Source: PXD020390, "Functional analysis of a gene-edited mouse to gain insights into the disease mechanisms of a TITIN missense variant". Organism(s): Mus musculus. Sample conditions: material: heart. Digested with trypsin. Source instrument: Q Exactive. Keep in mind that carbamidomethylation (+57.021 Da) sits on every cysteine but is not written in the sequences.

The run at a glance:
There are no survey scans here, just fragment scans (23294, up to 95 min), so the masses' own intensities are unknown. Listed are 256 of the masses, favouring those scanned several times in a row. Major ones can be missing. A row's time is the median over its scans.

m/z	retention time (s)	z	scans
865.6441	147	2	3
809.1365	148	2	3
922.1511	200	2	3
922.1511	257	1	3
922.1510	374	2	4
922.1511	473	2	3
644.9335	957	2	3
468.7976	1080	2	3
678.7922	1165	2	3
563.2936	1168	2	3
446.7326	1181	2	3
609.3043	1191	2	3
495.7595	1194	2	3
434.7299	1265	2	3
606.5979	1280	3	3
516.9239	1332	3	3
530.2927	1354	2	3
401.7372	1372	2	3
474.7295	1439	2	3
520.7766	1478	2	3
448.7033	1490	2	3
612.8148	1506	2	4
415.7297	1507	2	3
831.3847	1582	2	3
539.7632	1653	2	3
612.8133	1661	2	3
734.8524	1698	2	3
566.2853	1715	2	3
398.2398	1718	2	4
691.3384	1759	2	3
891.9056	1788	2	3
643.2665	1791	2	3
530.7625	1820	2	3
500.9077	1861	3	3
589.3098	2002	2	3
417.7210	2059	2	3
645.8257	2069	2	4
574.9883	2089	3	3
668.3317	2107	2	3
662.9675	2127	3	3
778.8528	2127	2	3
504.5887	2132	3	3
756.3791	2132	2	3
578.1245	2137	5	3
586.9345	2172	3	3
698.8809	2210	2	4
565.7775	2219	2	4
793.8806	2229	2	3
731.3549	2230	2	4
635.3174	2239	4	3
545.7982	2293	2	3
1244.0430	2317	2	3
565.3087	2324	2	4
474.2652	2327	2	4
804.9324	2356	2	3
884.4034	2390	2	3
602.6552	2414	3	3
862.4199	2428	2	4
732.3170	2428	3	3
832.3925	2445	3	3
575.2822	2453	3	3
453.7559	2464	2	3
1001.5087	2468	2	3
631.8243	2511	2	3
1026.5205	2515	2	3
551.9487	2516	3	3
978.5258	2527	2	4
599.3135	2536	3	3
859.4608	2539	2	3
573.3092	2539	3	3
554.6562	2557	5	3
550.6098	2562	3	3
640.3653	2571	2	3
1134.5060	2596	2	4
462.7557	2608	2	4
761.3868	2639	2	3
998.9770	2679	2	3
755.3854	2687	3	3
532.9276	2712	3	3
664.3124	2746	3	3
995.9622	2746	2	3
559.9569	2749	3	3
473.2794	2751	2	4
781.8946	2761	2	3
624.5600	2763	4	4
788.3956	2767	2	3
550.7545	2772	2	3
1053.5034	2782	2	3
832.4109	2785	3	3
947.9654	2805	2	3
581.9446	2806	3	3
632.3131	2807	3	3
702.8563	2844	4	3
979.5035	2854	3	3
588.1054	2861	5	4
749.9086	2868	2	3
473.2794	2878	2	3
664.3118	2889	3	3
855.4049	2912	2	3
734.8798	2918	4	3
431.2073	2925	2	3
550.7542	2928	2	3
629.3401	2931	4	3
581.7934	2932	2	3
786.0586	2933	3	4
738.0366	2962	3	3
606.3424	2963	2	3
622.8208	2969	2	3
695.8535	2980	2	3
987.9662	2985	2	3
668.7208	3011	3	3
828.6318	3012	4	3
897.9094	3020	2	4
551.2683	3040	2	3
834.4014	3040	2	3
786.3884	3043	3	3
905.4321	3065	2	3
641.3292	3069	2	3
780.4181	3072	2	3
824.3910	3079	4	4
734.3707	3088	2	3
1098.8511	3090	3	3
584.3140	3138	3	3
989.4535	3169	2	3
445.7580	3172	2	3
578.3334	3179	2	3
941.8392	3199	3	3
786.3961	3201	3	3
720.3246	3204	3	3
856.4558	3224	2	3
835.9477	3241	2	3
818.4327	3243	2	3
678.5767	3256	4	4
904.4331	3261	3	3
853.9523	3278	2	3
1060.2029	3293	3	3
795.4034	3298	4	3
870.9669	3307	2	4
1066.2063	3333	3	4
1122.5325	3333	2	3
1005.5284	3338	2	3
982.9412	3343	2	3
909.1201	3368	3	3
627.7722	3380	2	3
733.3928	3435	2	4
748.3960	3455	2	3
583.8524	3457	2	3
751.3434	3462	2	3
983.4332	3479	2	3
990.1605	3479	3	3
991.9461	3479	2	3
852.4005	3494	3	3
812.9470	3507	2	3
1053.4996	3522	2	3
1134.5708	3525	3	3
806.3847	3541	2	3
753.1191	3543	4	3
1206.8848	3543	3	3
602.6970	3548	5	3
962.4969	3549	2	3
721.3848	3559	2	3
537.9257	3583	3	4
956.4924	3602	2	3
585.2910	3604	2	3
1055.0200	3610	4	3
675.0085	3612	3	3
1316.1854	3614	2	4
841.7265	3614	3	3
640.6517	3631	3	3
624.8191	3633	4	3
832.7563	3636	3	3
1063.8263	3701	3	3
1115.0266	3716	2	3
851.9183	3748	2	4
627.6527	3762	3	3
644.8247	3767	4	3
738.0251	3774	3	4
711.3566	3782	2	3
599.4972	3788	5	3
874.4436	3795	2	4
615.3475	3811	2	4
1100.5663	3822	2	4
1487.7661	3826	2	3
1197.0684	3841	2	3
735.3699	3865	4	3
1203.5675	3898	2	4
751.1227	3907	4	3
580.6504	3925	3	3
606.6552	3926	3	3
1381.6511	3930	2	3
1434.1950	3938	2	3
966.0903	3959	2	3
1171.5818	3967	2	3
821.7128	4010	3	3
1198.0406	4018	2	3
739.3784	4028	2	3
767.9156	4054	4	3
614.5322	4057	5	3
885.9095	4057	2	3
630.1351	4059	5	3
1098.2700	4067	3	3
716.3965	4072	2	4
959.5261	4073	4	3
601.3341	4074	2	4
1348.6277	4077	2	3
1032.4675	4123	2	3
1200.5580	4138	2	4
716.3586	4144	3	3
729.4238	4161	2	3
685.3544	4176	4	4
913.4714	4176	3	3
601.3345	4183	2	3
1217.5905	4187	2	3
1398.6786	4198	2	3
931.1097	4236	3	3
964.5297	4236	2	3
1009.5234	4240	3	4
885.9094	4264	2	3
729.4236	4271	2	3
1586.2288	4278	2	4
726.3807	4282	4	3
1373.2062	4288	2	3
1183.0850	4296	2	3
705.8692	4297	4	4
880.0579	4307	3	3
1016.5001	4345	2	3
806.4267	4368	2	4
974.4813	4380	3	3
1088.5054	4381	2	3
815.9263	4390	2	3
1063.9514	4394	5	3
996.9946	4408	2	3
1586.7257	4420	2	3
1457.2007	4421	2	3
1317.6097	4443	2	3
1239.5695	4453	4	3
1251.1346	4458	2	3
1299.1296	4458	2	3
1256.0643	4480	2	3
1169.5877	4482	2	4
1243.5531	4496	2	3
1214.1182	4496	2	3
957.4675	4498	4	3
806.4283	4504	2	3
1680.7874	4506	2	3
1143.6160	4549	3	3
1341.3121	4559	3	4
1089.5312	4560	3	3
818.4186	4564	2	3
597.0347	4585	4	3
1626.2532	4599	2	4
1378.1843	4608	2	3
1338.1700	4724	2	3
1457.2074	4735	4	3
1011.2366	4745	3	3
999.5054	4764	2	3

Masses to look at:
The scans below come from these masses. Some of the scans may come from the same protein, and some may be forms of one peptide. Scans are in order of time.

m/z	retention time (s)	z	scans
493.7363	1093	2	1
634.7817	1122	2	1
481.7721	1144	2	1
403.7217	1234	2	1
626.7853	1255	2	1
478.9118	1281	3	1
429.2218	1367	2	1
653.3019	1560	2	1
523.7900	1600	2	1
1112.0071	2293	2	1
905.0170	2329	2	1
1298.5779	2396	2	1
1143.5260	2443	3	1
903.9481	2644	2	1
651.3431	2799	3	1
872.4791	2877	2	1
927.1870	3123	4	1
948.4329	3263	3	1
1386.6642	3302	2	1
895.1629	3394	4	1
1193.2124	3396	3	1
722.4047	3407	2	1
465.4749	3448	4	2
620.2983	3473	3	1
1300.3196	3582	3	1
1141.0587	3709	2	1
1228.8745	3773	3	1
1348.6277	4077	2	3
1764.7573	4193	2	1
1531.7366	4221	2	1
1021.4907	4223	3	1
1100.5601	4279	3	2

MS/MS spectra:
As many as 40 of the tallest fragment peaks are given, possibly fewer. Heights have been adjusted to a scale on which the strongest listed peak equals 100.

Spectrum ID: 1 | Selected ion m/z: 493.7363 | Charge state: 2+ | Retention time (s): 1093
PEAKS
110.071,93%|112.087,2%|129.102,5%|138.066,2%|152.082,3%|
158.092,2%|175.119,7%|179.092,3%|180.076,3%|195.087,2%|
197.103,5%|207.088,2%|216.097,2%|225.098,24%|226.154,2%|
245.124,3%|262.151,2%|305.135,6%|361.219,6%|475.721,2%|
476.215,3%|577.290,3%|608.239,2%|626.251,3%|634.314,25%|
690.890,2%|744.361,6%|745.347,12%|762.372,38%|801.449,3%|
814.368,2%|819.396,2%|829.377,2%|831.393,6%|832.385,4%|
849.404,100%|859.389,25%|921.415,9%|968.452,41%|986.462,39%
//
Best candidate: HSQGSEVSR
ID confidence: almost certain
From: Myomesin-1 (Myom1, Q62234)
Identified fragments: 849.404 (y8); 110.071 (immonium H); 986.462 (precursor); 762.372 (y7); 634.314 (y6); 225.098 (b2); 745.347 (y7-NH3); 175.119 (y1); 361.219 (y3); 744.361 (y7-H2O); 831.393 (y8-H2O); 197.103 (a2); 832.385 (y8-NH3); 577.290 (y5); 626.251 (b6); 245.124 (y2-NH3); 158.092 (y1-NH3); 207.088 (b2-H2O); 262.151 (y2); 608.239 (b6-H2O); 112.087 (immonium R-NH3); 216.097 (internal SQ)

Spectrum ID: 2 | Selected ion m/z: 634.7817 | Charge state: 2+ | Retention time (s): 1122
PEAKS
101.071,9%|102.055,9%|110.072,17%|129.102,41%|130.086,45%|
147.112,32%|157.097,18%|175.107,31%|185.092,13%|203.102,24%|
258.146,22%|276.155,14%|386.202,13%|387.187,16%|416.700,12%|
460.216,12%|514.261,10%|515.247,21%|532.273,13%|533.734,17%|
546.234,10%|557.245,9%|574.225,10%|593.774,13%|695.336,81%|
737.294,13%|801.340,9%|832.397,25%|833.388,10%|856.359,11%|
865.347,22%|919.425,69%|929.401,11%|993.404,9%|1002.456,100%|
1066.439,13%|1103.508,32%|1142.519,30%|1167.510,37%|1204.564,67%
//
Best candidate: TTM[Oxidation]SHYQQEK
ID confidence: almost certain
From: Myomesin-1 (Myom1, Q62234)
Identified fragments: 1002.456 (y8-CH4SO); 695.336 (y5); 919.425 (y7); 130.086 (y1-NH3); 129.102 (y1-H2O); 1167.510 (y9); 1103.508 (y9-CH4SO); 147.112 (y1); 175.107 (a2); 832.397 (y6); 203.102 (b2); 258.146 (y2-H2O); 865.347 (b7); 515.247 (y4-NH3); 533.734 (y8++); 110.072 (immonium H); 387.187 (y3-NH3); 276.155 (y2); 532.273 (y4); 737.294 (b6); 386.202 (y3-H2O); 185.092 (b2-H2O); 460.216 (y7++); 416.700 (y6++); 514.261 (y4-H2O); 546.234 (a5); 574.225 (b5); 101.071 (immonium Q); 102.055 (immonium E); 557.245 (internal HYQQ); 993.404 (b8)

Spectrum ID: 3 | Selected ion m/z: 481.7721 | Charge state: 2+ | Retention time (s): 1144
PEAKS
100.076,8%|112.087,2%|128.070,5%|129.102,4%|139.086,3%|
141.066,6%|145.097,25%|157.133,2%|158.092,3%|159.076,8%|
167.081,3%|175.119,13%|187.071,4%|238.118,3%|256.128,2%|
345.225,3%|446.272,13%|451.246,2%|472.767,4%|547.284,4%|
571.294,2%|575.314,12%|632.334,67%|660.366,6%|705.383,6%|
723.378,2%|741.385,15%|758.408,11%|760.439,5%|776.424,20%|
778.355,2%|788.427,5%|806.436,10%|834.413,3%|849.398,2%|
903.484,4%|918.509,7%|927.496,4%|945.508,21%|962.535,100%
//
Best candidate: no reliable match

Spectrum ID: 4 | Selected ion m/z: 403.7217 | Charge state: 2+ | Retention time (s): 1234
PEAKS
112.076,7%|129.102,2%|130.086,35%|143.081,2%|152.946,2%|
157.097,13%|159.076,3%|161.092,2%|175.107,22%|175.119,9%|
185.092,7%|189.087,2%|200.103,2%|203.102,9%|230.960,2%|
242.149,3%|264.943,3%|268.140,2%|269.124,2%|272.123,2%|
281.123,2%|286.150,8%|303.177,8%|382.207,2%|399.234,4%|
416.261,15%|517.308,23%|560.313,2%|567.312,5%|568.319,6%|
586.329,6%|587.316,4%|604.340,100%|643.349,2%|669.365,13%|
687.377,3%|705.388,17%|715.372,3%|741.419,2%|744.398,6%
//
Best candidate: TTSTLQR
ID confidence: almost certain
From: Myomesin-1 (Myom1, Q62234)
Identified fragments: 604.340 (y5); 517.308 (y4); 175.107 (a2); 705.388 (y6); 416.261 (y3); 203.102 (b2); 175.119 (y1); 303.177 (y2); 286.150 (y2-NH3); 185.092 (b2-H2O); 586.329 (y5-H2O); 587.316 (y5-NH3); 399.234 (y3-NH3); 242.149 (internal LQ); 687.377 (y6-H2O); 161.092 (internal TS-CO); 272.123 (b3-H2O); 189.087 (internal TS)

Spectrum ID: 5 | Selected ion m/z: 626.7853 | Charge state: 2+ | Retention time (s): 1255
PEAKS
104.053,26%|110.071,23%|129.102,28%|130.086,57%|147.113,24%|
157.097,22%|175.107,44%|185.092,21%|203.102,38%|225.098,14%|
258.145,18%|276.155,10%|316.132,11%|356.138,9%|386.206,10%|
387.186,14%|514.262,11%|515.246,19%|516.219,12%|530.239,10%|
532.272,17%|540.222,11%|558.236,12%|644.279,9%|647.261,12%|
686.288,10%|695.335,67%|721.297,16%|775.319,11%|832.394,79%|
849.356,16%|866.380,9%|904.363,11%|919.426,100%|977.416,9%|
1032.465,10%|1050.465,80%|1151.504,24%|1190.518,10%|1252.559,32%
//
Relative to scan 2, the neutral mass is about 15.99 Da lighter. Shared peaks include scan 2's b2, y1, y2, y4, y5, y6 and y7. Moved by the same mass: scan 2's b5 to 558.236, b6 to 721.297, b7 to 849.356, b8 to 977.416, y9 to 1151.504.
Best candidate: TTMSHYQQEK
ID confidence: almost certain
From: Myomesin-1 (Myom1, Q62234)
Identified fragments: 919.426 (y7); 1050.465 (y8); 832.394 (y6); 695.335 (y5); 130.086 (y1-NH3); 175.107 (a2); 203.102 (b2); 1252.559 (precursor); 129.102 (y1-H2O); 104.053 (immonium M); 147.113 (y1); 1151.504 (y9); 110.071 (immonium H); 185.092 (b2-H2O); 515.246 (y4-NH3); 258.145 (y2-H2O); 532.272 (y4); 849.356 (b7); 721.297 (b6); 387.186 (y3-NH3); 225.098 (internal SH); 516.219 (internal SHYQ); 558.236 (b5); 540.222 (b5-H2O); 514.262 (y4-H2O); 316.132 (b3-H2O); 530.239 (a5); 276.155 (y2); 386.206 (y3-H2O); 356.138 (internal MSH); 977.416 (b8)

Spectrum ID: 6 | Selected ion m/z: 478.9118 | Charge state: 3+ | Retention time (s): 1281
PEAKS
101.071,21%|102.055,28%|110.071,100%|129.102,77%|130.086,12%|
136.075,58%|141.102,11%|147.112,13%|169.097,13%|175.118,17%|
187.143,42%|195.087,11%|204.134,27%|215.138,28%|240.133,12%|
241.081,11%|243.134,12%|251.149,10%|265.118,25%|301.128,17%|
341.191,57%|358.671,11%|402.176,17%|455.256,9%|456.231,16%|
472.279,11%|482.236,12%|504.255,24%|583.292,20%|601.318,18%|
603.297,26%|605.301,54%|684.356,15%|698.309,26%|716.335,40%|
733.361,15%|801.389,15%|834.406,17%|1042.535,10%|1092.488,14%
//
Best candidate: KTLEETQTYHGK
ID confidence: almost certain
From: Myomesin-1 (Myom1, Q62234)
Identified fragments: 110.071 (immonium H); 129.102 (y1-H2O); 136.075 (immonium Y); 341.191 (y3); 605.301 (y5); 187.143 (internal TL-CO); 716.335 (y6-NH3); 102.055 (immonium E); 215.138 (internal TL); 204.134 (y2); 603.297 (y10++); 265.118 (internal TY); 504.255 (y4); 101.071 (immonium Q); 601.318 (b5); 402.176 (internal TYH); 834.406 (y7); 301.128 (internal YH); 684.356 (b6-H2O); 733.361 (y6); 1092.488 (y9); 147.112 (y1); 482.236 (y8++); 243.134 (internal LE); 130.086 (y1-NH3); 472.279 (b4); 195.087 (internal HG); 358.671 (y6-NH3++)

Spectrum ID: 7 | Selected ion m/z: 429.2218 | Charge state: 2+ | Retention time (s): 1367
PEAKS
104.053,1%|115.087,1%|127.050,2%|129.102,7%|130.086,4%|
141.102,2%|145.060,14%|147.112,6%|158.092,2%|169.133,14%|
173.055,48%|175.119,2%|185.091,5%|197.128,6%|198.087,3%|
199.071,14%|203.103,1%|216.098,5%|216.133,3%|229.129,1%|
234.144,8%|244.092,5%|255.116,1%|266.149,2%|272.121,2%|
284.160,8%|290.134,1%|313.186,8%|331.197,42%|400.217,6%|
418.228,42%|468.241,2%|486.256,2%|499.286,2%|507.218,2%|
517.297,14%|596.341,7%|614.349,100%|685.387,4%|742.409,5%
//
Best candidate: N[Deamidated]GAPVSPSK
ID confidence: almost certain
From: Myomesin-1 (Myom1, Q62234)
Identified fragments: 614.349 (y6); 173.055 (b2); 331.197 (y3); 418.228 (y4); 145.060 (a2); 517.297 (y5); 169.133 (internal PV-CO); 313.186 (y3-H2O); 284.160 (internal PVS); 234.144 (y2); 129.102 (y1-H2O); 596.341 (y6-H2O); 197.128 (internal PV); 400.217 (y4-H2O); 147.112 (y1); 185.091 (internal SP); 742.409 (y8); 244.092 (b3); 216.098 (a3); 685.387 (y7); 130.086 (y1-NH3); 216.133 (y2-H2O); 468.241 (internal PVSPS); 499.286 (y5-H2O); 272.121 (internal SPS); 266.149 (internal PVS-H2O)

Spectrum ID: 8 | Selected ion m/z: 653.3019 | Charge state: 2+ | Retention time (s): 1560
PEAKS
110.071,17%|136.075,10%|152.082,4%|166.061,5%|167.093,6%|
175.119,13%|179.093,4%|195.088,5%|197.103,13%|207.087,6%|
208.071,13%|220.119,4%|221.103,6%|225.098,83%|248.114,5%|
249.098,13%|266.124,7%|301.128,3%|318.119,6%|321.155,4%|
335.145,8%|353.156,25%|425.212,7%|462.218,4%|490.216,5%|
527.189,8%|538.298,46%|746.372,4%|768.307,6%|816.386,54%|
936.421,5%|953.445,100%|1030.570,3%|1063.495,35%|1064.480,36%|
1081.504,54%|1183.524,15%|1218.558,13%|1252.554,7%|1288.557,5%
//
Best candidate: SHQHYDLSYR
ID confidence: almost certain
From: Myomesin-1 (Myom1, Q62234)
Identified fragments: 953.445 (y7); 225.098 (b2); 816.386 (y6); 1081.504 (y8); 538.298 (y4); 1064.480 (y8-NH3); 1063.495 (y8-H2O); 353.156 (b3); 110.071 (immonium H); 197.103 (a2); 175.119 (y1); 1218.558 (y9); 136.075 (immonium Y); 335.145 (b3-H2O); 266.124 (internal HQ); 425.212 (y3); 207.087 (b2-H2O); 768.307 (b6); 490.216 (b4); 936.421 (y7-NH3); 462.218 (a4); 321.155 (y2-NH3); 301.128 (internal HY)

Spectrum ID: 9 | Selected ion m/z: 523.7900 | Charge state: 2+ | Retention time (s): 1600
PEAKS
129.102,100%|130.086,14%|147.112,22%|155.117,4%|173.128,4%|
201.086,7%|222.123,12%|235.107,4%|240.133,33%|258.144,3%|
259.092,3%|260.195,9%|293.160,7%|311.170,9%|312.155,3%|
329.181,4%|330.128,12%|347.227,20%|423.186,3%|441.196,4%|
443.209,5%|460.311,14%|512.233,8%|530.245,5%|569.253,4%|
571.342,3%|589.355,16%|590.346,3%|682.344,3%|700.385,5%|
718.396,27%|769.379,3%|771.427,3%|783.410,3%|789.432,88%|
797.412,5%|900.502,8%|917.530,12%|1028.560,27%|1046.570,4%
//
Best candidate: EKAEELSLK
ID confidence: almost certain
From: Myomesin-1 (Myom1, Q62234)
Identified fragments: 129.102 (y1-H2O); 789.432 (y7); 240.133 (b2-H2O); 718.396 (y6); 147.112 (y1); 347.227 (y3); 589.355 (y5); 460.311 (y4); 130.086 (y1-NH3); 330.128 (internal AEE); 917.530 (y8); 311.170 (b3-H2O); 260.195 (y2); 900.502 (y8-NH3); 201.086 (internal AE); 700.385 (y6-H2O); 443.209 (internal AEEL); 441.196 (b4-NH3); 569.253 (b5-H2O); 1046.570 (precursor); 329.181 (b3); 682.344 (b6-H2O); 312.155 (b3-NH3); 258.144 (b2); 571.342 (y5-H2O); 771.427 (y7-H2O); 259.092 (internal EE)

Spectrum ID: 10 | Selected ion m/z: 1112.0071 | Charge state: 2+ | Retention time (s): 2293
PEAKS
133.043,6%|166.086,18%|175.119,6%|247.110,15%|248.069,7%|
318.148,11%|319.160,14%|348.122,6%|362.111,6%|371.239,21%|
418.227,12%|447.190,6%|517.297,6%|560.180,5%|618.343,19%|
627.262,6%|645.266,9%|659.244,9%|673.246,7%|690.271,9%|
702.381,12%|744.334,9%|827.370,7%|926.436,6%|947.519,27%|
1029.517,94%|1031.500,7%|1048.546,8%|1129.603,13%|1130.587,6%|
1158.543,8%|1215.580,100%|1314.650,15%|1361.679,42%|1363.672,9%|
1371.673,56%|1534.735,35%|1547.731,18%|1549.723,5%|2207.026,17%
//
Best candidate: CSNSAGVGEPSETTEVTVVGDK
ID confidence: highly likely
From: Myomesin-1 (Myom1, Q62234)
Identified fragments: 1361.679 (y13); 618.343 (y6); 1547.731 (y15); 319.160 (y3); 418.227 (y4); 645.266 (internal PSETTE); 659.244 (b7-NH3); 1048.546 (y10); 248.069 (b2); 133.043 (a1); 362.111 (b3); 517.297 (y5); 560.180 (b6-NH3)

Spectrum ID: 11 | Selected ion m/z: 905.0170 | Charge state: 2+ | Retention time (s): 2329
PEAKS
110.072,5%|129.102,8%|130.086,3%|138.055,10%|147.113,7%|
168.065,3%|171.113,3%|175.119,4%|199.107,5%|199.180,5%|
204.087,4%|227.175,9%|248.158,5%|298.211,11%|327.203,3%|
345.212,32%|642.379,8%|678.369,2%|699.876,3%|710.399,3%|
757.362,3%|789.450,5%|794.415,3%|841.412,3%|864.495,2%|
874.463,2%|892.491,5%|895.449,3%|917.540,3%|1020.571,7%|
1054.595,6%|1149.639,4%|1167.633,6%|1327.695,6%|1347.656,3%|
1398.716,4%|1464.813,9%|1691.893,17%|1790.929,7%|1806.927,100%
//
Best candidate: LLALSQEHKFPTVPTK
ID confidence: almost certain
From: Myomesin-1 (Myom1, Q62234)
Identified fragments: 345.212 (y3); 298.211 (b3); 1464.813 (b13); 227.175 (b2); 642.379 (y6); 129.102 (y1-H2O); 147.113 (y1); 1020.571 (b9); 1167.633 (b10); 1054.595 (y9); 248.158 (y2); 199.180 (a2); 199.107 (internal PT); 789.450 (y7); 892.491 (b8); 110.072 (immonium H); 1149.639 (b10-H2O); 1398.716 (y12); 327.203 (y3-H2O); 917.540 (y8); 699.876 (y12++); 130.086 (y1-NH3); 171.113 (internal PT-CO); 864.495 (a8); 874.463 (b8-H2O)

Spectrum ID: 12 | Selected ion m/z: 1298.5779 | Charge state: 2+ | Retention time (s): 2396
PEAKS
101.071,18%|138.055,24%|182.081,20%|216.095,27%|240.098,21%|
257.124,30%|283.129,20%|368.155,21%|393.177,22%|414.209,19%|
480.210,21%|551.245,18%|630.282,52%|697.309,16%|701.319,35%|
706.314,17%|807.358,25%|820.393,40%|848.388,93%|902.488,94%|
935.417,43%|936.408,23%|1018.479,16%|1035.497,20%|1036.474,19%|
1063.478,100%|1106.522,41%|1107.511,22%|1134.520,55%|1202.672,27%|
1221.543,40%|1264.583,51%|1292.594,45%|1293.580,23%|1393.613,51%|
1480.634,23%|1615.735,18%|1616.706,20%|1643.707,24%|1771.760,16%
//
Best candidate: RQESEAFSQASATSYQQQASQTY
ID confidence: almost certain
From: Myomesin-1 (Myom1, Q62234)
Identified fragments: 1063.478 (b9); 848.388 (b7); 1134.520 (b10); 630.282 (b5); 1393.613 (b13); 1264.583 (a12); 1292.594 (b12); 935.417 (b8); 1106.522 (a10); 820.393 (a7); 1221.543 (b11); 701.319 (b6); 257.124 (internal QQ); 216.095 (internal SQ); 807.358 (y7-H2O); 1643.707 (b15); 936.408 (y8-NH3); 393.177 (y3-H2O); 480.210 (y4-H2O); 182.081 (y1); 283.129 (y2); 414.209 (b3); 551.245 (y5-H2O); 101.071 (immonium Q); 1615.735 (a15); 697.309 (y6); 1771.760 (b16)

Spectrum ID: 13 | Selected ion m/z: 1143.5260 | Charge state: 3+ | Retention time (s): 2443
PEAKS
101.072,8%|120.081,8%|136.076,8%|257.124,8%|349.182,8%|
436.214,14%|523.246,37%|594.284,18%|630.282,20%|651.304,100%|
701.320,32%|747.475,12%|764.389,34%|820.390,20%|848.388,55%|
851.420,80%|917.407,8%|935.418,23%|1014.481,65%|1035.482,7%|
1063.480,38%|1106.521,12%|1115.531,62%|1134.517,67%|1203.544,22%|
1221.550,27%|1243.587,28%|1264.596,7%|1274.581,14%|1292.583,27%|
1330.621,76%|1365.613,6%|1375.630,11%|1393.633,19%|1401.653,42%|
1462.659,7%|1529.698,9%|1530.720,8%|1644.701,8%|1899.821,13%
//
Compared with scan 12, the neutral mass is about 832.41 Da heavier. Shared peaks include that scan's b6, b7, b8, b9, b10, b11, b12 and b13. Moved by the same mass: scan 12's y1 to 1014.481 (y10 here), y2 to 1115.531 (y11 here).
Best candidate: RQESEAFSQASATSYQQQASQTYSLGASSSSR
ID confidence: almost certain
From: Myomesin-1 (Myom1, Q62234)
Identified fragments: 651.304 (y7); 851.420 (y9); 1330.621 (y13); 1134.517 (b10); 1014.481 (y10); 1115.531 (y11); 848.388 (b7); 1401.653 (y14); 1063.480 (b9); 523.246 (y5); 764.389 (y8); 701.320 (b6); 1243.587 (y12); 1221.550 (b11); 1292.583 (b12); 935.418 (b8); 1203.544 (b11-H2O); 630.282 (b5); 820.390 (y16-H2O++); 1393.633 (b13); 594.284 (y6); 436.214 (y4); 1274.581 (b12-H2O); 1106.521 (a10); 1375.630 (b13-H2O); 136.076 (immonium Y); 120.081 (immonium F); 257.124 (internal QQ); 101.072 (immonium Q); 917.407 (b8-H2O); 349.182 (y3); 1035.482 (a9); 1264.596 (a12); 1462.659 (b14-H2O)

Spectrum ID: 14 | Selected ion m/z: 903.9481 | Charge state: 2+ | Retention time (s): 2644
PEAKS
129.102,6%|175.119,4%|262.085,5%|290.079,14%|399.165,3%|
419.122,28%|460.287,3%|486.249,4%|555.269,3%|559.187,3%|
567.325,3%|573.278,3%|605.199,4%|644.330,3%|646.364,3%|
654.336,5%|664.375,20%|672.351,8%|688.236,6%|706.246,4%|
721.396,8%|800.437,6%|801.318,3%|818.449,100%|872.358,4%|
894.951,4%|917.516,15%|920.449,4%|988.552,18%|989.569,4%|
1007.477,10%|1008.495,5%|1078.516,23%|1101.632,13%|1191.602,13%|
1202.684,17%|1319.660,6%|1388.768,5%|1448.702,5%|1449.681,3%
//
Best candidate: CEEWTIAVPGPPHSVK
ID confidence: almost certain
From: Myomesin-1 (Myom1, Q62234)
Identified fragments: 818.449 (y8); 419.122 (b3); 664.375 (y6); 988.552 (y10); 1202.684 (y12); 917.516 (y9); 290.079 (b2); 1101.632 (y11); 721.396 (y7); 129.102 (y1-H2O); 688.236 (b5-H2O); 800.437 (y8-H2O); 262.085 (a2); 1388.768 (y13); 706.246 (b5); 605.199 (b4); 872.358 (b7-H2O); 567.325 (y5); 801.318 (b6-H2O); 646.364 (y6-H2O); 573.278 (internal PGPPHS)

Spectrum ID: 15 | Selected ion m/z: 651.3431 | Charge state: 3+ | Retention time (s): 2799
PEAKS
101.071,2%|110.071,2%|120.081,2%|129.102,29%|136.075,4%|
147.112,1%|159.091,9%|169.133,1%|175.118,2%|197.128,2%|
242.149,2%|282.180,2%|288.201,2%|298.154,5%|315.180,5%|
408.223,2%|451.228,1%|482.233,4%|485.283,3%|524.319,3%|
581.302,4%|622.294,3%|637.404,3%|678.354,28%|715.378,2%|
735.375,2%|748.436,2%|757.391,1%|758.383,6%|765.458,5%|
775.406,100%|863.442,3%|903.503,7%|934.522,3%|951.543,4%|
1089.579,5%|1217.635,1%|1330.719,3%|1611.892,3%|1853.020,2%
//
Best candidate: KNS[Phospho]LVLQWKPPVYSGR
ID confidence: highly likely
From: Myomesin-1 (Myom1, Q62234)
Identified fragments: 775.406 (y7); 678.354 (y6); 159.091 (immonium W); 903.503 (y8); 758.383 (y7-NH3); 1089.579 (y9); 315.180 (internal WK); 765.458 (b7-H3PO4); 482.233 (y4); 951.543 (b8-H3PO4); 136.075 (immonium Y); 581.302 (y5); 863.442 (b7); 524.319 (b5-H3PO4); 1611.892 (y14-H3PO4); 1330.719 (y11); 622.294 (b5); 637.404 (b6-H3PO4); 175.118 (y1); 242.149 (internal LQ); 197.128 (internal PV); 735.375 (b6); 101.071 (immonium Q); 1217.635 (y10); 169.133 (internal PV-CO); 757.391 (y7-H2O)

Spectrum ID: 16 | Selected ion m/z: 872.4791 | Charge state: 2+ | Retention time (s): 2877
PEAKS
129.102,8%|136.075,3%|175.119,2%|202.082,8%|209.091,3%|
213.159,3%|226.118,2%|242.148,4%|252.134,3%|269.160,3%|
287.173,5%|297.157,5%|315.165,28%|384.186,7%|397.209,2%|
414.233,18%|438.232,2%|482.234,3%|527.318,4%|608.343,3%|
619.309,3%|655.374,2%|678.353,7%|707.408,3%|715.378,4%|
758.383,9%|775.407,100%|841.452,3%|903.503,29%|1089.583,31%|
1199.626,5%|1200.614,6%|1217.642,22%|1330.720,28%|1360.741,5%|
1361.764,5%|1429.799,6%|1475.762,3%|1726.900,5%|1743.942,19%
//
Compared with scan 15, the neutral mass is about 208.06 Da lighter. Shared peaks include scan 15's y1, y4, y6, y7, y8, y9, y10 and y11. Shifted by that mass: scan 15's b5 to 414.233 (b4 here), b6 to 527.318 (b5 here), b7 to 655.374 (b6 here).
Best candidate: NSLVLQWKPPVYSGR
ID confidence: almost certain
From: Myomesin-1 (Myom1, Q62234)
Identified fragments: 775.407 (y7); 1089.583 (y9); 903.503 (y8); 1330.720 (y11); 315.165 (b3); 1217.642 (y10); 1743.942 (precursor); 414.233 (b4); 758.383 (y7-NH3); 202.082 (b2); 678.353 (y6); 1429.799 (y12); 1200.614 (y10-NH3); 297.157 (b3-H2O); 1199.626 (y10-H2O); 287.173 (a3); 242.148 (internal LQ); 527.318 (b5); 136.075 (immonium Y); 841.452 (b7); 482.234 (y4); 213.159 (internal LV); 175.119 (y1); 655.374 (b6); 397.209 (b4-NH3)

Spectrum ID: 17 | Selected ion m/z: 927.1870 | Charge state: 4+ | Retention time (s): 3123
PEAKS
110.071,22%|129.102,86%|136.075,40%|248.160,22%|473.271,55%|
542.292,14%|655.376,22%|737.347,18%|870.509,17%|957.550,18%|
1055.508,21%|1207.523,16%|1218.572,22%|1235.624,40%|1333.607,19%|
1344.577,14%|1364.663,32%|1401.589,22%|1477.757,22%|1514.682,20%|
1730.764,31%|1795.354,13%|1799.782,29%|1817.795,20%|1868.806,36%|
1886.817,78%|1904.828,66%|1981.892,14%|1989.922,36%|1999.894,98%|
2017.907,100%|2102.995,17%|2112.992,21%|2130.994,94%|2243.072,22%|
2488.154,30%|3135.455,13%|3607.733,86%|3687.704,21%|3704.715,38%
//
Best candidate: KTASAYDYGYSHGLTDSSLLLEDYSSKLS[Phospho]PQTK
ID confidence: highly likely
From: Myomesin-1 (Myom1, Q62234)
Identified fragments: 2017.907 (b19); 1999.894 (b19-H2O); 2130.994 (b20); 129.102 (y1-H2O); 1886.817 (b18-H2O); 1904.828 (b18); 473.271 (y4); 1235.624 (y11-H3PO4); 136.075 (immonium Y); 1989.922 (a19); 1364.663 (y12-H3PO4); 1730.764 (b16); 2488.154 (b23); 1799.782 (b17-H2O); 1401.589 (b13); 1477.757 (y13-H3PO4); 1218.572 (y10); 110.071 (immonium H); 655.376 (y6-H3PO4); 248.160 (y2); 2112.992 (b20-H2O); 1055.508 (y9); 1514.682 (b14); 1817.795 (b17); 1333.607 (y11); 737.347 (b7); 870.509 (y8-H3PO4); 2102.995 (a20); 1207.523 (b11); 542.292 (y5-H3PO4); 1344.577 (b12); 3135.455 (b29-H3PO4)

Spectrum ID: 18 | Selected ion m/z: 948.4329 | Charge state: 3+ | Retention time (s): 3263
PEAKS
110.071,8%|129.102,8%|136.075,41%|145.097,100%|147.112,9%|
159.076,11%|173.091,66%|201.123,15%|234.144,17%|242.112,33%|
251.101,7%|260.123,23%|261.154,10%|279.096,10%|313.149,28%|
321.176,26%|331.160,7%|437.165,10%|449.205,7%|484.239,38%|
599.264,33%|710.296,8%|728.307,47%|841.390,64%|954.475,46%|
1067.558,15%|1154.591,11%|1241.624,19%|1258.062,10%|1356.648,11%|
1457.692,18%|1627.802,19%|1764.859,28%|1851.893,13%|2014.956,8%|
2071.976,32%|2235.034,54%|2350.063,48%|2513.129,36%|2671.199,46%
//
Best candidate: TASAYDYGYSHGLTDSSLLLEDYSSK
ID confidence: almost certain
From: Myomesin-1 (Myom1, Q62234)
Identified fragments: 145.097 (a2); 173.091 (b2); 841.390 (y7); 2235.034 (y20); 2350.063 (y21); 728.307 (y6); 954.475 (y8); 2671.199 (y24); 136.075 (immonium Y); 484.239 (y4); 2513.129 (y22); 599.264 (y5); 242.112 (b3-H2O); 2071.976 (y19); 1764.859 (y16); 313.149 (b4-H2O); 321.176 (y3); 260.123 (b3); 1241.624 (y11); 1627.802 (y15); 1457.692 (y13); 234.144 (y2); 1067.558 (y9); 201.123 (internal SL); 1851.893 (y17); 1356.648 (y12); 159.076 (internal AS); 1154.591 (y10); 279.096 (internal YD); 437.165 (internal SAYD); 147.112 (y1); 110.071 (immonium H); 710.296 (y6-H2O); 129.102 (y1-H2O); 2014.956 (y18); 331.160 (b4); 251.101 (internal YS)

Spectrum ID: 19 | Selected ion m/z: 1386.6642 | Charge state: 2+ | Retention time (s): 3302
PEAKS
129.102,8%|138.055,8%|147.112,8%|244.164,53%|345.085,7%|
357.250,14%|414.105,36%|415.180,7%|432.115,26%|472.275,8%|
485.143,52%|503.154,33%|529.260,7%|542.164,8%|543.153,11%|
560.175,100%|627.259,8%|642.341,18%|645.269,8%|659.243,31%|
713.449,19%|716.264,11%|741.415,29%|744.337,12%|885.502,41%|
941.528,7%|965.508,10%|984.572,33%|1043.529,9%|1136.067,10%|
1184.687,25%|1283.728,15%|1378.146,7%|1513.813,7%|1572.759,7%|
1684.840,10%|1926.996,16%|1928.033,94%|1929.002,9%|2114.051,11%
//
Best candidate: CSN[Ammonia-loss]SAGVGEPSETTEVTVVGDKLDIPK
ID confidence: more likely than not
From: Myomesin-1 (Myom1, Q62234), if the peptide is right
Identified fragments: 560.175 (b6); 244.164 (y2); 485.143 (b5-H2O); 885.502 (y8); 414.105 (b4-H2O); 984.572 (y9); 503.154 (b5); 659.243 (b7); 432.115 (b4); 1184.687 (y11); 713.449 (y6); 357.250 (y3); 716.264 (b8); 543.153 (b6-NH3); 542.164 (b6-H2O); 645.269 (internal PSETTE); 472.275 (y4); 129.102 (y1-H2O); 147.112 (y1); 345.085 (b3); 415.180 (internal PSET); 1378.146 (precursor-NH3++)

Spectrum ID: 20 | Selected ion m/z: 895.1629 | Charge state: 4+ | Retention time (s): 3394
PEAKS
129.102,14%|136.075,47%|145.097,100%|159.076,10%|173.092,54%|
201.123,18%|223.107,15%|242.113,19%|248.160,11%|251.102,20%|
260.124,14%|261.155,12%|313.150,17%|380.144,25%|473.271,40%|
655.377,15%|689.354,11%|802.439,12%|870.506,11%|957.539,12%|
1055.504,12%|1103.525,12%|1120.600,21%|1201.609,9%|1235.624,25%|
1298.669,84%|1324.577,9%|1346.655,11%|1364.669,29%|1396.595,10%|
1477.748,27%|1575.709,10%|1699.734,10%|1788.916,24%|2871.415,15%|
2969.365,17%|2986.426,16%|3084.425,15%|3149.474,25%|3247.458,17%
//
Compared with scan 17, the neutral mass is about 128.10 Da lighter. The peaks in common include scan 17's y2, y4 and y9.
Best candidate: TASAYDYGYSHGLTDSSLLLEDYSSKLS[Phospho]PQTK
ID confidence: highly likely
From: Myomesin-1 (Myom1, Q62234)
Identified fragments: 145.097 (a2); 173.092 (b2); 136.075 (immonium Y); 473.271 (y4); 1364.669 (y12-H3PO4); 1477.748 (y13-H3PO4); 1235.624 (y11-H3PO4); 3149.474 (y28-H3PO4); 1120.600 (y10-H3PO4); 251.102 (internal YS); 242.113 (b3-H2O); 201.123 (internal SL); 3247.458 (y28); 313.150 (b4-H2O); 2969.365 (y26); 2986.426 (y27-H3PO4); 655.377 (y6-H3PO4); 2871.415 (y26-H3PO4); 3084.425 (y27); 223.107 (internal YS-CO); 129.102 (y1-H2O); 260.124 (b3); 1055.504 (y9); 957.539 (y9-H3PO4); 870.506 (y8-H3PO4); 248.160 (y2); 159.076 (internal AS)

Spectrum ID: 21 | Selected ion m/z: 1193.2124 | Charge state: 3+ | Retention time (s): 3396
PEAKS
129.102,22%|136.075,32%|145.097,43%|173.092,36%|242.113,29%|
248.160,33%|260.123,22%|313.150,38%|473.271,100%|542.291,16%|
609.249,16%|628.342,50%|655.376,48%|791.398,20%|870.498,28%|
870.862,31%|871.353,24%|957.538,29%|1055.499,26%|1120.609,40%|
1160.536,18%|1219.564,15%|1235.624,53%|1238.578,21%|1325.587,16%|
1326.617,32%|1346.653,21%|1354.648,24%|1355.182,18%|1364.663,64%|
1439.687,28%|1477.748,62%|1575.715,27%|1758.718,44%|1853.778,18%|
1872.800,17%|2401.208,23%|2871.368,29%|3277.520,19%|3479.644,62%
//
The same neutral mass as scan 20, at another charge and at about the same time. Recurring here: that scan's b2, b3, y2 and y4.
Best candidate: TASAYDYGYSHGLTDSSLLLEDYSSKLS[Phospho]PQTK
ID confidence: highly likely
From: Myomesin-1 (Myom1, Q62234)
Identified fragments: 473.271 (y4); 1364.663 (y12-H3PO4); 1477.748 (y13-H3PO4); 1235.624 (y11-H3PO4); 655.376 (y6-H3PO4); 1758.718 (b17-H2O); 145.097 (a2); 313.150 (b4-H2O); 173.092 (b2); 248.160 (y2); 136.075 (immonium Y); 957.538 (y9-H3PO4); 242.113 (b3-H2O); 870.498 (y8-H3PO4); 1575.715 (y13); 2401.208 (y22-H3PO4); 260.123 (b3); 129.102 (y1-H2O); 542.291 (y5-H3PO4); 609.249 (b6)

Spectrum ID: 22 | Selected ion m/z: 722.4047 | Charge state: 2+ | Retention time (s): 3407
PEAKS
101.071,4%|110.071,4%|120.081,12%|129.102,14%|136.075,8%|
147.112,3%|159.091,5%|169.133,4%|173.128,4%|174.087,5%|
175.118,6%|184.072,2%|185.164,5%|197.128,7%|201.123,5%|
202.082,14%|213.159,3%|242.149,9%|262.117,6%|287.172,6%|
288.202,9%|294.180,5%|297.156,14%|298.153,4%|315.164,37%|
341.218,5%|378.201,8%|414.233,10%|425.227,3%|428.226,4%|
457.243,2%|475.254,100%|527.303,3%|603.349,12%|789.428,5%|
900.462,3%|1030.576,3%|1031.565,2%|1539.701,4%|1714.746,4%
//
Against scan 16, this peptide measures about 300.15 Da lighter. Shared peaks include scan 16's b2, b3 and b4. Shifted by that mass: that scan's y6 to 378.201 (y3 here), y7 to 475.254 (y4 here), y8 to 603.349 (y5 here), y9 to 789.428 (y6 here), y11 to 1030.576 (y8 here).
Best candidate: NSLVLQWKPPVY
ID confidence: almost certain
From: Myomesin-1 (Myom1, Q62234)
Identified fragments: 475.254 (y4); 315.164 (b3); 202.082 (b2); 297.156 (b3-H2O); 603.349 (y5); 414.233 (b4); 242.149 (internal LQ); 378.201 (y3); 136.075 (immonium Y); 197.128 (internal PV); 287.172 (a3); 159.091 (immonium W); 341.218 (internal VLQ); 294.180 (internal PPV); 201.123 (internal SL); 185.164 (internal LV-CO); 174.087 (a2); 789.428 (y6); 169.133 (internal PV-CO); 428.226 (internal LQW); 173.128 (internal SL-CO); 101.071 (immonium Q); 213.159 (internal LV); 1030.576 (y8); 900.462 (y7-NH3); 184.072 (b2-H2O); 457.243 (y4-H2O)

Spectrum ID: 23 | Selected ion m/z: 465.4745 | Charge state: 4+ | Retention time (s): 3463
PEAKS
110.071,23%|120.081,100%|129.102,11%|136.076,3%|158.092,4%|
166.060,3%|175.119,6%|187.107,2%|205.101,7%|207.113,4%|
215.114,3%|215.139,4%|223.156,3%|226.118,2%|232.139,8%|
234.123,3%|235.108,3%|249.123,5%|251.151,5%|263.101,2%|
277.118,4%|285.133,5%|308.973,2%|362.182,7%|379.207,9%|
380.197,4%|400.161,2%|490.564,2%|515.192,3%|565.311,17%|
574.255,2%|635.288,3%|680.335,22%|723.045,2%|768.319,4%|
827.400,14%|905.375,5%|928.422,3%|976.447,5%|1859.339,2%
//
Best candidate: FEIHFDDKFDVSFGR
ID confidence: almost certain
From: Myomesin-1 (Myom1, Q62234)
Identified fragments: 120.081 (immonium F); 110.071 (immonium H); 680.335 (y6); 565.311 (y5); 827.400 (y7); 379.207 (y3); 232.139 (y2); 362.182 (y3-NH3); 175.119 (y1); 249.123 (a2); 285.133 (internal HF); 251.151 (internal IH); 277.118 (b2); 207.113 (internal SF-CO); 158.092 (y1-NH3); 223.156 (internal IH-CO); 215.114 (y2-NH3); 235.108 (internal SF); 263.101 (internal FD); 187.107 (internal VS); 400.161 (internal HFD); 490.564 (y12+++)

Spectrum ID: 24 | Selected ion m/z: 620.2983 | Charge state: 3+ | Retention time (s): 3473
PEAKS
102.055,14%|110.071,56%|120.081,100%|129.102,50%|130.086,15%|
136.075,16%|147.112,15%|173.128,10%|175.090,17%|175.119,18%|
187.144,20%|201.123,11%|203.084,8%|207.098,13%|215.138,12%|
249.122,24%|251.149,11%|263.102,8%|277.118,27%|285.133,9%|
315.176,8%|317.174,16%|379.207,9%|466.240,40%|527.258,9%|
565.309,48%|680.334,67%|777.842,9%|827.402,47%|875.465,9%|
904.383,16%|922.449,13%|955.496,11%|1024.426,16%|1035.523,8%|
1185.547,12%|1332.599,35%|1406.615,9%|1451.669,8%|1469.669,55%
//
Same neutral mass as scan 23, in a different charge state and at about the same time. The peaks in common include that scan's b2, y1, y3, y5, y6 and y7.
Best candidate: FEIHFDDKFDVSFGR
ID confidence: almost certain
From: Myomesin-1 (Myom1, Q62234)
Identified fragments: 120.081 (immonium F); 680.334 (y6); 110.071 (immonium H); 1469.669 (y12); 565.309 (y5); 827.402 (y7); 466.240 (y4); 277.118 (b2); 249.122 (a2); 175.119 (y1); 904.383 (b7); 102.055 (immonium E); 1185.547 (y10); 251.149 (internal IH); 955.496 (y8); 285.133 (internal HF); 527.258 (b4); 379.207 (y3); 263.102 (internal FD); 1451.669 (y12-H2O)

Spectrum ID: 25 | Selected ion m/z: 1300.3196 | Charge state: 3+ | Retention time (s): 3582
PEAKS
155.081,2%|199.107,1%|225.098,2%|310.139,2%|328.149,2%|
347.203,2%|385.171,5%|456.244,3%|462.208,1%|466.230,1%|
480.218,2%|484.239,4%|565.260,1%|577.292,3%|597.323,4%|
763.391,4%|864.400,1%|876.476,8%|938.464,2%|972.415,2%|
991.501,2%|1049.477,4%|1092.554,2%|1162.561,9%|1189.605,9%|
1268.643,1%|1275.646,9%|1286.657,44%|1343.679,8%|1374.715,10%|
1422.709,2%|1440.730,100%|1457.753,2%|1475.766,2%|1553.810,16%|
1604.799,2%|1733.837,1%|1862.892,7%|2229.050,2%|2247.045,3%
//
Best candidate: SHPSAPWTGQIIVTEEEPTEGVIPGPPTDLSVTEATR
ID confidence: almost certain
From: Myomesin-1 (Myom1, Q62234)
Identified fragments: 1440.730 (y14); 1286.657 (y12); 1553.810 (y15); 1374.715 (b13); 1189.605 (y11); 1275.646 (b12); 1162.561 (b11); 1343.679 (y13); 876.476 (y8); 1862.892 (b17); 385.171 (internal PTEG); 484.239 (internal PTEGV); 763.391 (y7); 1049.477 (b10); 597.323 (internal PTEGVI); 577.292 (y5); 2247.045 (b21); 991.501 (y9); 225.098 (b2); 328.149 (internal EPT); 310.139 (internal EPT-H2O); 1422.709 (y14-H2O); 480.218 (b5); 1092.554 (y10); 2229.050 (b21-H2O); 1457.753 (b14-H2O); 155.081 (internal PG); 1604.799 (b15); 347.203 (y3); 1475.766 (b14); 199.107 (internal PT); 1733.837 (b16); 565.260 (internal PGPPTD); 462.208 (b5-H2O); 864.400 (b8); 1268.643 (y12-H2O)

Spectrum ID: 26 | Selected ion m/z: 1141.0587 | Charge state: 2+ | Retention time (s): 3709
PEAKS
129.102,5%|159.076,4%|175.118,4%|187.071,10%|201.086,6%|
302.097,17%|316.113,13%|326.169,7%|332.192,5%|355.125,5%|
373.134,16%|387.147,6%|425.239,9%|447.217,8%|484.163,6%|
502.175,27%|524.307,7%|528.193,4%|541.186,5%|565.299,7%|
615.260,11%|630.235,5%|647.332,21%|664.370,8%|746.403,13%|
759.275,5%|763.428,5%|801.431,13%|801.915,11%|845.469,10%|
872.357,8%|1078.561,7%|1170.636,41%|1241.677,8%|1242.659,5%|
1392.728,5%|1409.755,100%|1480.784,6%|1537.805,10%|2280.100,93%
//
Best candidate: DADAEIEGAPAAPLDVVSLDANK
ID confidence: almost certain
From: Myomesin-1 (Myom1, Q62234)
Identified fragments: 1409.755 (y14); 1170.636 (y11); 502.175 (b5); 647.332 (y6); 302.097 (b3); 373.134 (b4); 316.113 (internal DAE); 746.403 (y7); 615.260 (b6); 187.071 (b2); 845.469 (y8); 1537.805 (y16); 425.239 (internal PLDV); 447.217 (y4); 1241.677 (y12); 872.357 (b9); 524.307 (internal PLDVV); 326.169 (internal PLD); 565.299 (internal PAAPLD); 1480.784 (y15); 201.086 (internal AE); 387.147 (internal ADAE); 484.163 (b5-H2O); 129.102 (y1-H2O); 1392.728 (y14-NH3); 355.125 (b4-H2O); 332.192 (y3); 159.076 (a2)

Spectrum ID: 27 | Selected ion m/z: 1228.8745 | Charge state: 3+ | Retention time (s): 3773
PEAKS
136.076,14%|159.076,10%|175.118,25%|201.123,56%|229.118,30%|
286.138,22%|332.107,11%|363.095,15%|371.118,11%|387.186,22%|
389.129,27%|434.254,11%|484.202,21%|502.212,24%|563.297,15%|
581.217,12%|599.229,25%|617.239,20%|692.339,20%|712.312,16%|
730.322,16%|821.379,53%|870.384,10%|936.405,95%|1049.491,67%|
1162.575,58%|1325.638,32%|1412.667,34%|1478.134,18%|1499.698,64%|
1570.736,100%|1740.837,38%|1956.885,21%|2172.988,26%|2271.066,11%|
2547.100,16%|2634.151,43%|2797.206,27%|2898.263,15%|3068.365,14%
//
Best candidate: DLGTDDLGTYSCDVTDTDGIASSYLIDEEEMKR
ID confidence: almost certain
From: Myomesin-1 (Myom1, Q62234)
Identified fragments: 1570.736 (y13); 936.405 (y7); 1049.491 (y8); 1499.698 (y12); 1162.575 (y9); 201.123 (a2); 821.379 (y6); 2634.151 (y23); 1740.837 (y15); 1412.667 (y11); 1325.638 (y10); 229.118 (b2); 2797.206 (y24); 389.129 (internal GTDD); 2172.988 (y19); 175.118 (y1); 599.229 (b6-H2O); 502.212 (b5); 387.186 (b4); 286.138 (b3); 484.202 (b5-H2O); 692.339 (y5); 617.239 (b6); 1478.134 (y26++); 2547.100 (y22); 712.312 (b7-H2O); 730.322 (b7); 363.095 (internal SCD); 2898.263 (y25); 563.297 (y4); 136.076 (immonium Y); 3068.365 (y27); 434.254 (y3); 332.107 (internal TDD); 159.076 (internal GT); 870.384 (b9-H2O)

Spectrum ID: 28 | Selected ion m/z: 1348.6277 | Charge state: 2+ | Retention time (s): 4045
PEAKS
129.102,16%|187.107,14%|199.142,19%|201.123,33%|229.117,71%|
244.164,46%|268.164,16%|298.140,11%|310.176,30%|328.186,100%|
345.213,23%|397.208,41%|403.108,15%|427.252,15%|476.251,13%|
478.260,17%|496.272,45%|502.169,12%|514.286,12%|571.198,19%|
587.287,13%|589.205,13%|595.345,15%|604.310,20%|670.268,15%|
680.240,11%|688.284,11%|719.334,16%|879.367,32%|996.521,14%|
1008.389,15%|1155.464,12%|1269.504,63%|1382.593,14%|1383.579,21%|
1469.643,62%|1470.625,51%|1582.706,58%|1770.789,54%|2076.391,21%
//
Best candidate: EVVVSVDDDGVISLNFECDQMTPK
ID confidence: almost certain
From: Myomesin-1 (Myom1, Q62234)
Identified fragments: 328.186 (b3); 229.117 (b2); 1269.504 (y10); 1469.643 (y12); 1582.706 (y13); 244.164 (y2); 496.272 (b5-H2O); 201.123 (a2); 879.367 (y7); 310.176 (b3-H2O); 345.213 (y3); 604.310 (y5); 199.142 (internal VV); 719.334 (y6); 129.102 (y1-H2O); 403.108 (internal DDDG); 427.252 (b4); 595.345 (b6-H2O); 1382.593 (y11); 187.107 (internal VS); 587.287 (y5-NH3); 476.251 (y4); 514.286 (b5); 1155.464 (y9)

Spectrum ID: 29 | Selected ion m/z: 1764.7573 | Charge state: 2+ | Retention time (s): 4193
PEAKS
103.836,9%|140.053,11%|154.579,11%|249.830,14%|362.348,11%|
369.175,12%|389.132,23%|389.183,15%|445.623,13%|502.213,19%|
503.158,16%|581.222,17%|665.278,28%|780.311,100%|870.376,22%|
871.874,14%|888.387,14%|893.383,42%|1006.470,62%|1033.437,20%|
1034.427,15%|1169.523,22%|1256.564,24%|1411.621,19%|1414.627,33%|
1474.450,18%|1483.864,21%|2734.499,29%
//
Compared with scan 27, this peptide measures about 156.10 Da lighter. Shared peaks include scan 27's b5. Shifted by that mass: that scan's y6 to 665.278 (y5 here), y7 to 780.311 (y6 here), y8 to 893.383 (y7 here), y9 to 1006.470 (y8 here), y10 to 1169.523 (y9 here).
Best candidate: DLGTDDLGTYSCDVTDTDGIASSYLIDEEEMK
ID confidence: highly likely
From: Myomesin-1 (Myom1, Q62234)
Identified fragments: 780.311 (y6); 1006.470 (y8); 893.383 (y7); 1414.627 (y12); 665.278 (y5); 1256.564 (y10); 870.376 (b9-H2O); 1169.523 (y9); 1033.437 (b10-H2O); 502.213 (b5); 503.158 (internal DEEE); 389.183 (y3-H2O); 888.387 (b9); 369.175 (b4-H2O)

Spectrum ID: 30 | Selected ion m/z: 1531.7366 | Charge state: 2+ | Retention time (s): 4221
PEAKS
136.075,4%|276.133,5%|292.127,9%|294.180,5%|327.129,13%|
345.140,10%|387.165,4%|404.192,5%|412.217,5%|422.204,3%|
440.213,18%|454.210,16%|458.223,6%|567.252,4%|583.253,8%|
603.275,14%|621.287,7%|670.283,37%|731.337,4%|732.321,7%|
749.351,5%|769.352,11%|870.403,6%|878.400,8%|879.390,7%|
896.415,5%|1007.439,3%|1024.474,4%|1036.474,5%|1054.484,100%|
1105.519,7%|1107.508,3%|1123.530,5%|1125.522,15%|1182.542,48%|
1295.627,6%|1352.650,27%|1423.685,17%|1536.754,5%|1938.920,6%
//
Best candidate: ENTLYQFQVSAMNIAGLGAPSTVSECFK
ID confidence: almost certain
From: Myomesin-1 (Myom1, Q62234)
Identified fragments: 1054.484 (y9); 1182.542 (y11); 670.283 (y5); 1352.650 (y13); 440.213 (b4-H2O); 1423.685 (y14); 454.210 (y3); 1125.522 (y10); 603.275 (b5-H2O); 327.129 (b3-H2O); 769.352 (y6); 345.140 (b3); 292.127 (internal YQ); 583.253 (y4); 878.400 (b7-H2O); 1105.519 (b9-H2O); 732.321 (b6-NH3); 621.287 (b5); 879.390 (b7-NH3); 458.223 (b4); 870.403 (y7); 1295.627 (y12); 1036.474 (y9-H2O); 749.351 (b6); 896.415 (b7); 1123.530 (b9); 294.180 (y2); 404.192 (internal QFQ); 276.133 (internal QF); 731.337 (b6-H2O); 136.075 (immonium Y); 567.252 (internal YQFQ); 1024.474 (b8); 1007.439 (b8-NH3); 1107.508 (y10-H2O)

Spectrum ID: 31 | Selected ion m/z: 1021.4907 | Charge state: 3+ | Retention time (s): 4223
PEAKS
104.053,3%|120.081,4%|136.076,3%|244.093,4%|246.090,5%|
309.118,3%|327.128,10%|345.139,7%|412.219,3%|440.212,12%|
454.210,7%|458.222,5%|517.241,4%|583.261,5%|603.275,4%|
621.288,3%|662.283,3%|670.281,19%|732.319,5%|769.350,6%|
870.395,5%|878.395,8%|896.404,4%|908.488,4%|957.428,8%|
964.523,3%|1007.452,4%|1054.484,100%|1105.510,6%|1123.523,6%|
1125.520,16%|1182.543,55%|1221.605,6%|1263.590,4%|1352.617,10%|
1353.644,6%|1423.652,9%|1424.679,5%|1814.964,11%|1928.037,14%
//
The same neutral mass as scan 30, at another charge and at about the same time. The peaks in common include scan 30's y3, y4, y5, y6, y7, y9, y10 and y11.
Best candidate: ENTLYQFQVSAMNIAGLGAPSTVSECFK
ID confidence: almost certain
From: Myomesin-1 (Myom1, Q62234)
Identified fragments: 1054.484 (y9); 1182.543 (y11); 670.281 (y5); 1125.520 (y10); 440.212 (b4-H2O); 327.128 (b3-H2O); 878.395 (b7-H2O); 957.428 (y8); 454.210 (y3); 345.139 (b3); 1221.605 (y23++); 769.350 (y6); 1105.510 (b9-H2O); 1123.523 (b9); 583.261 (y4); 458.222 (b4); 870.395 (y7); 732.319 (b6-NH3); 246.090 (internal MN); 1263.590 (b11-H2O); 603.275 (b5-H2O); 1007.452 (b8-NH3); 120.081 (immonium F); 896.404 (b7); 244.093 (b2); 621.288 (b5); 104.053 (immonium M); 136.076 (immonium Y)

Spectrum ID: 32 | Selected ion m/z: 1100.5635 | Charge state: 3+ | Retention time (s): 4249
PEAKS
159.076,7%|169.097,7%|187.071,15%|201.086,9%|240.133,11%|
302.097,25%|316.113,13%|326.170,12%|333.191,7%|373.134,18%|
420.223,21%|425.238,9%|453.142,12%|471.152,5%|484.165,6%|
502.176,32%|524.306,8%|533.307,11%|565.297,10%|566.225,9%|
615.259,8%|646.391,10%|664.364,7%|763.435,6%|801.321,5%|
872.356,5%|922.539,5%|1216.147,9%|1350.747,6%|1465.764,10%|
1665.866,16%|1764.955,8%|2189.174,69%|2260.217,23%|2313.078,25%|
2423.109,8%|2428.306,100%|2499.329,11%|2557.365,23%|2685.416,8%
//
Compared with scan 26, the neutral mass is about 1018.57 Da heavier. The peaks in common include that scan's b2, b3, b4, b5, b6 and b9. Shifted by that mass: scan 26's y3 to 1350.747 (y11 here), y4 to 1465.764 (y12 here), y6 to 1665.866 (y14 here), y7 to 1764.955 (y15 here), y11 to 2189.174 (y19 here).
Best candidate: DADAEIEGAPAAPLDVVSLDANKDYIIISWK
ID confidence: almost certain
From: Myomesin-1 (Myom1, Q62234)
Identified fragments: 2428.306 (y22); 2189.174 (y19); 502.176 (b5); 302.097 (b3); 2260.217 (y20); 420.223 (y3); 373.134 (b4); 1665.866 (y14); 187.071 (b2); 316.113 (internal DAE); 326.170 (internal PLD); 2499.329 (y23); 240.133 (internal APA); 533.307 (y4); 646.391 (y5); 1465.764 (y12); 565.297 (internal PAAPLD); 201.086 (internal AE); 425.238 (internal PLDV); 2685.416 (y25); 615.259 (b6); 1764.955 (y15); 524.306 (internal PLDVV); 169.097 (internal AP); 333.191 (y2); 159.076 (a2); 1350.747 (y11); 484.165 (b5-H2O); 872.356 (b9); 922.539 (y7); 801.321 (b8)

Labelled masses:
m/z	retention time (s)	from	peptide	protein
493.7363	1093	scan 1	HSQGSEVSR	Myom1
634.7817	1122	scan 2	TTM[Oxidation]SHYQQEK	Myom1
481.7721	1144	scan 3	unknown	-
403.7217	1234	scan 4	TTSTLQR	Myom1
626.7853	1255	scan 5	TTMSHYQQEK	Myom1
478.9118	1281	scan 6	KTLEETQTYHGK	Myom1
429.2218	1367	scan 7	N[Deamidated]GAPVSPSK	Myom1
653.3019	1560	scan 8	SHQHYDLSYR	Myom1
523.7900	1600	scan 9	EKAEELSLK	Myom1
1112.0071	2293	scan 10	CSNSAGVGEPSETTEVTVVGDK	Myom1
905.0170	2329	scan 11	LLALSQEHKFPTVPTK	Myom1
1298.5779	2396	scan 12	RQESEAFSQASATSYQQQASQTY	Myom1
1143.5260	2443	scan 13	RQESEAFSQASATSYQQQASQTYSLGASSSSR	Myom1
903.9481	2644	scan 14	CEEWTIAVPGPPHSVK	Myom1
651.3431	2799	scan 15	KNS[Phospho]LVLQWKPPVYSGR	Myom1
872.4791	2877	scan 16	NSLVLQWKPPVYSGR	Myom1
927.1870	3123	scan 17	KTASAYDYGYSHGLTDSSLLLEDYSSKLS[Phospho]PQTK	Myom1
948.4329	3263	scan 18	TASAYDYGYSHGLTDSSLLLEDYSSK	Myom1
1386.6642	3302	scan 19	CSN[Ammonia-loss]SAGVGEPSETTEVTVVGDKLDIPK (uncertain)	Myom1, if the peptide is right
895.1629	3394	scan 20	TASAYDYGYSHGLTDSSLLLEDYSSKLS[Phospho]PQTK	Myom1
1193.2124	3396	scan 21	TASAYDYGYSHGLTDSSLLLEDYSSKLS[Phospho]PQTK	Myom1
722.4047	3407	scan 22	NSLVLQWKPPVY	Myom1
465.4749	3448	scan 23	FEIHFDDKFDVSFGR	Myom1
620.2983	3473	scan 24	FEIHFDDKFDVSFGR	Myom1
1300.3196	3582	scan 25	SHPSAPWTGQIIVTEEEPTEGVIPGPPTDLSVTEATR	Myom1
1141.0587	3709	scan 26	DADAEIEGAPAAPLDVVSLDANK	Myom1
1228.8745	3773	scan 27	DLGTDDLGTYSCDVTDTDGIASSYLIDEEEMKR	Myom1
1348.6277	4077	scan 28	EVVVSVDDDGVISLNFECDQMTPK	Myom1
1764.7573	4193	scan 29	DLGTDDLGTYSCDVTDTDGIASSYLIDEEEMK	Myom1
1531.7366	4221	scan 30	ENTLYQFQVSAMNIAGLGAPSTVSECFK	Myom1
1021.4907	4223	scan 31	ENTLYQFQVSAMNIAGLGAPSTVSECFK	Myom1
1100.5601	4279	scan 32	DADAEIEGAPAAPLDVVSLDANKDYIIISWK	Myom1

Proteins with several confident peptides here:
- Scans 1, 2, 4, 5, 6, 7, 8, 9, 10, 11, 12, 13, 14, 15, 16, 17, 18, 20, 21, 22, 23, 24, 25, 26, 27, 28, 29, 30, 31 and 32: 26 peptides of Myomesin-1 (Myom1, Q62234). These scans cover residues 9-18, 24-33, 55-128, 207-213, 228-248, 383-397, 426-434, 481-511, 595-631, 694-715, 985-1028, 1034-1049, 1125-1148 and 1181-1229 of its 1667 residues. Scan 19 may belong here too.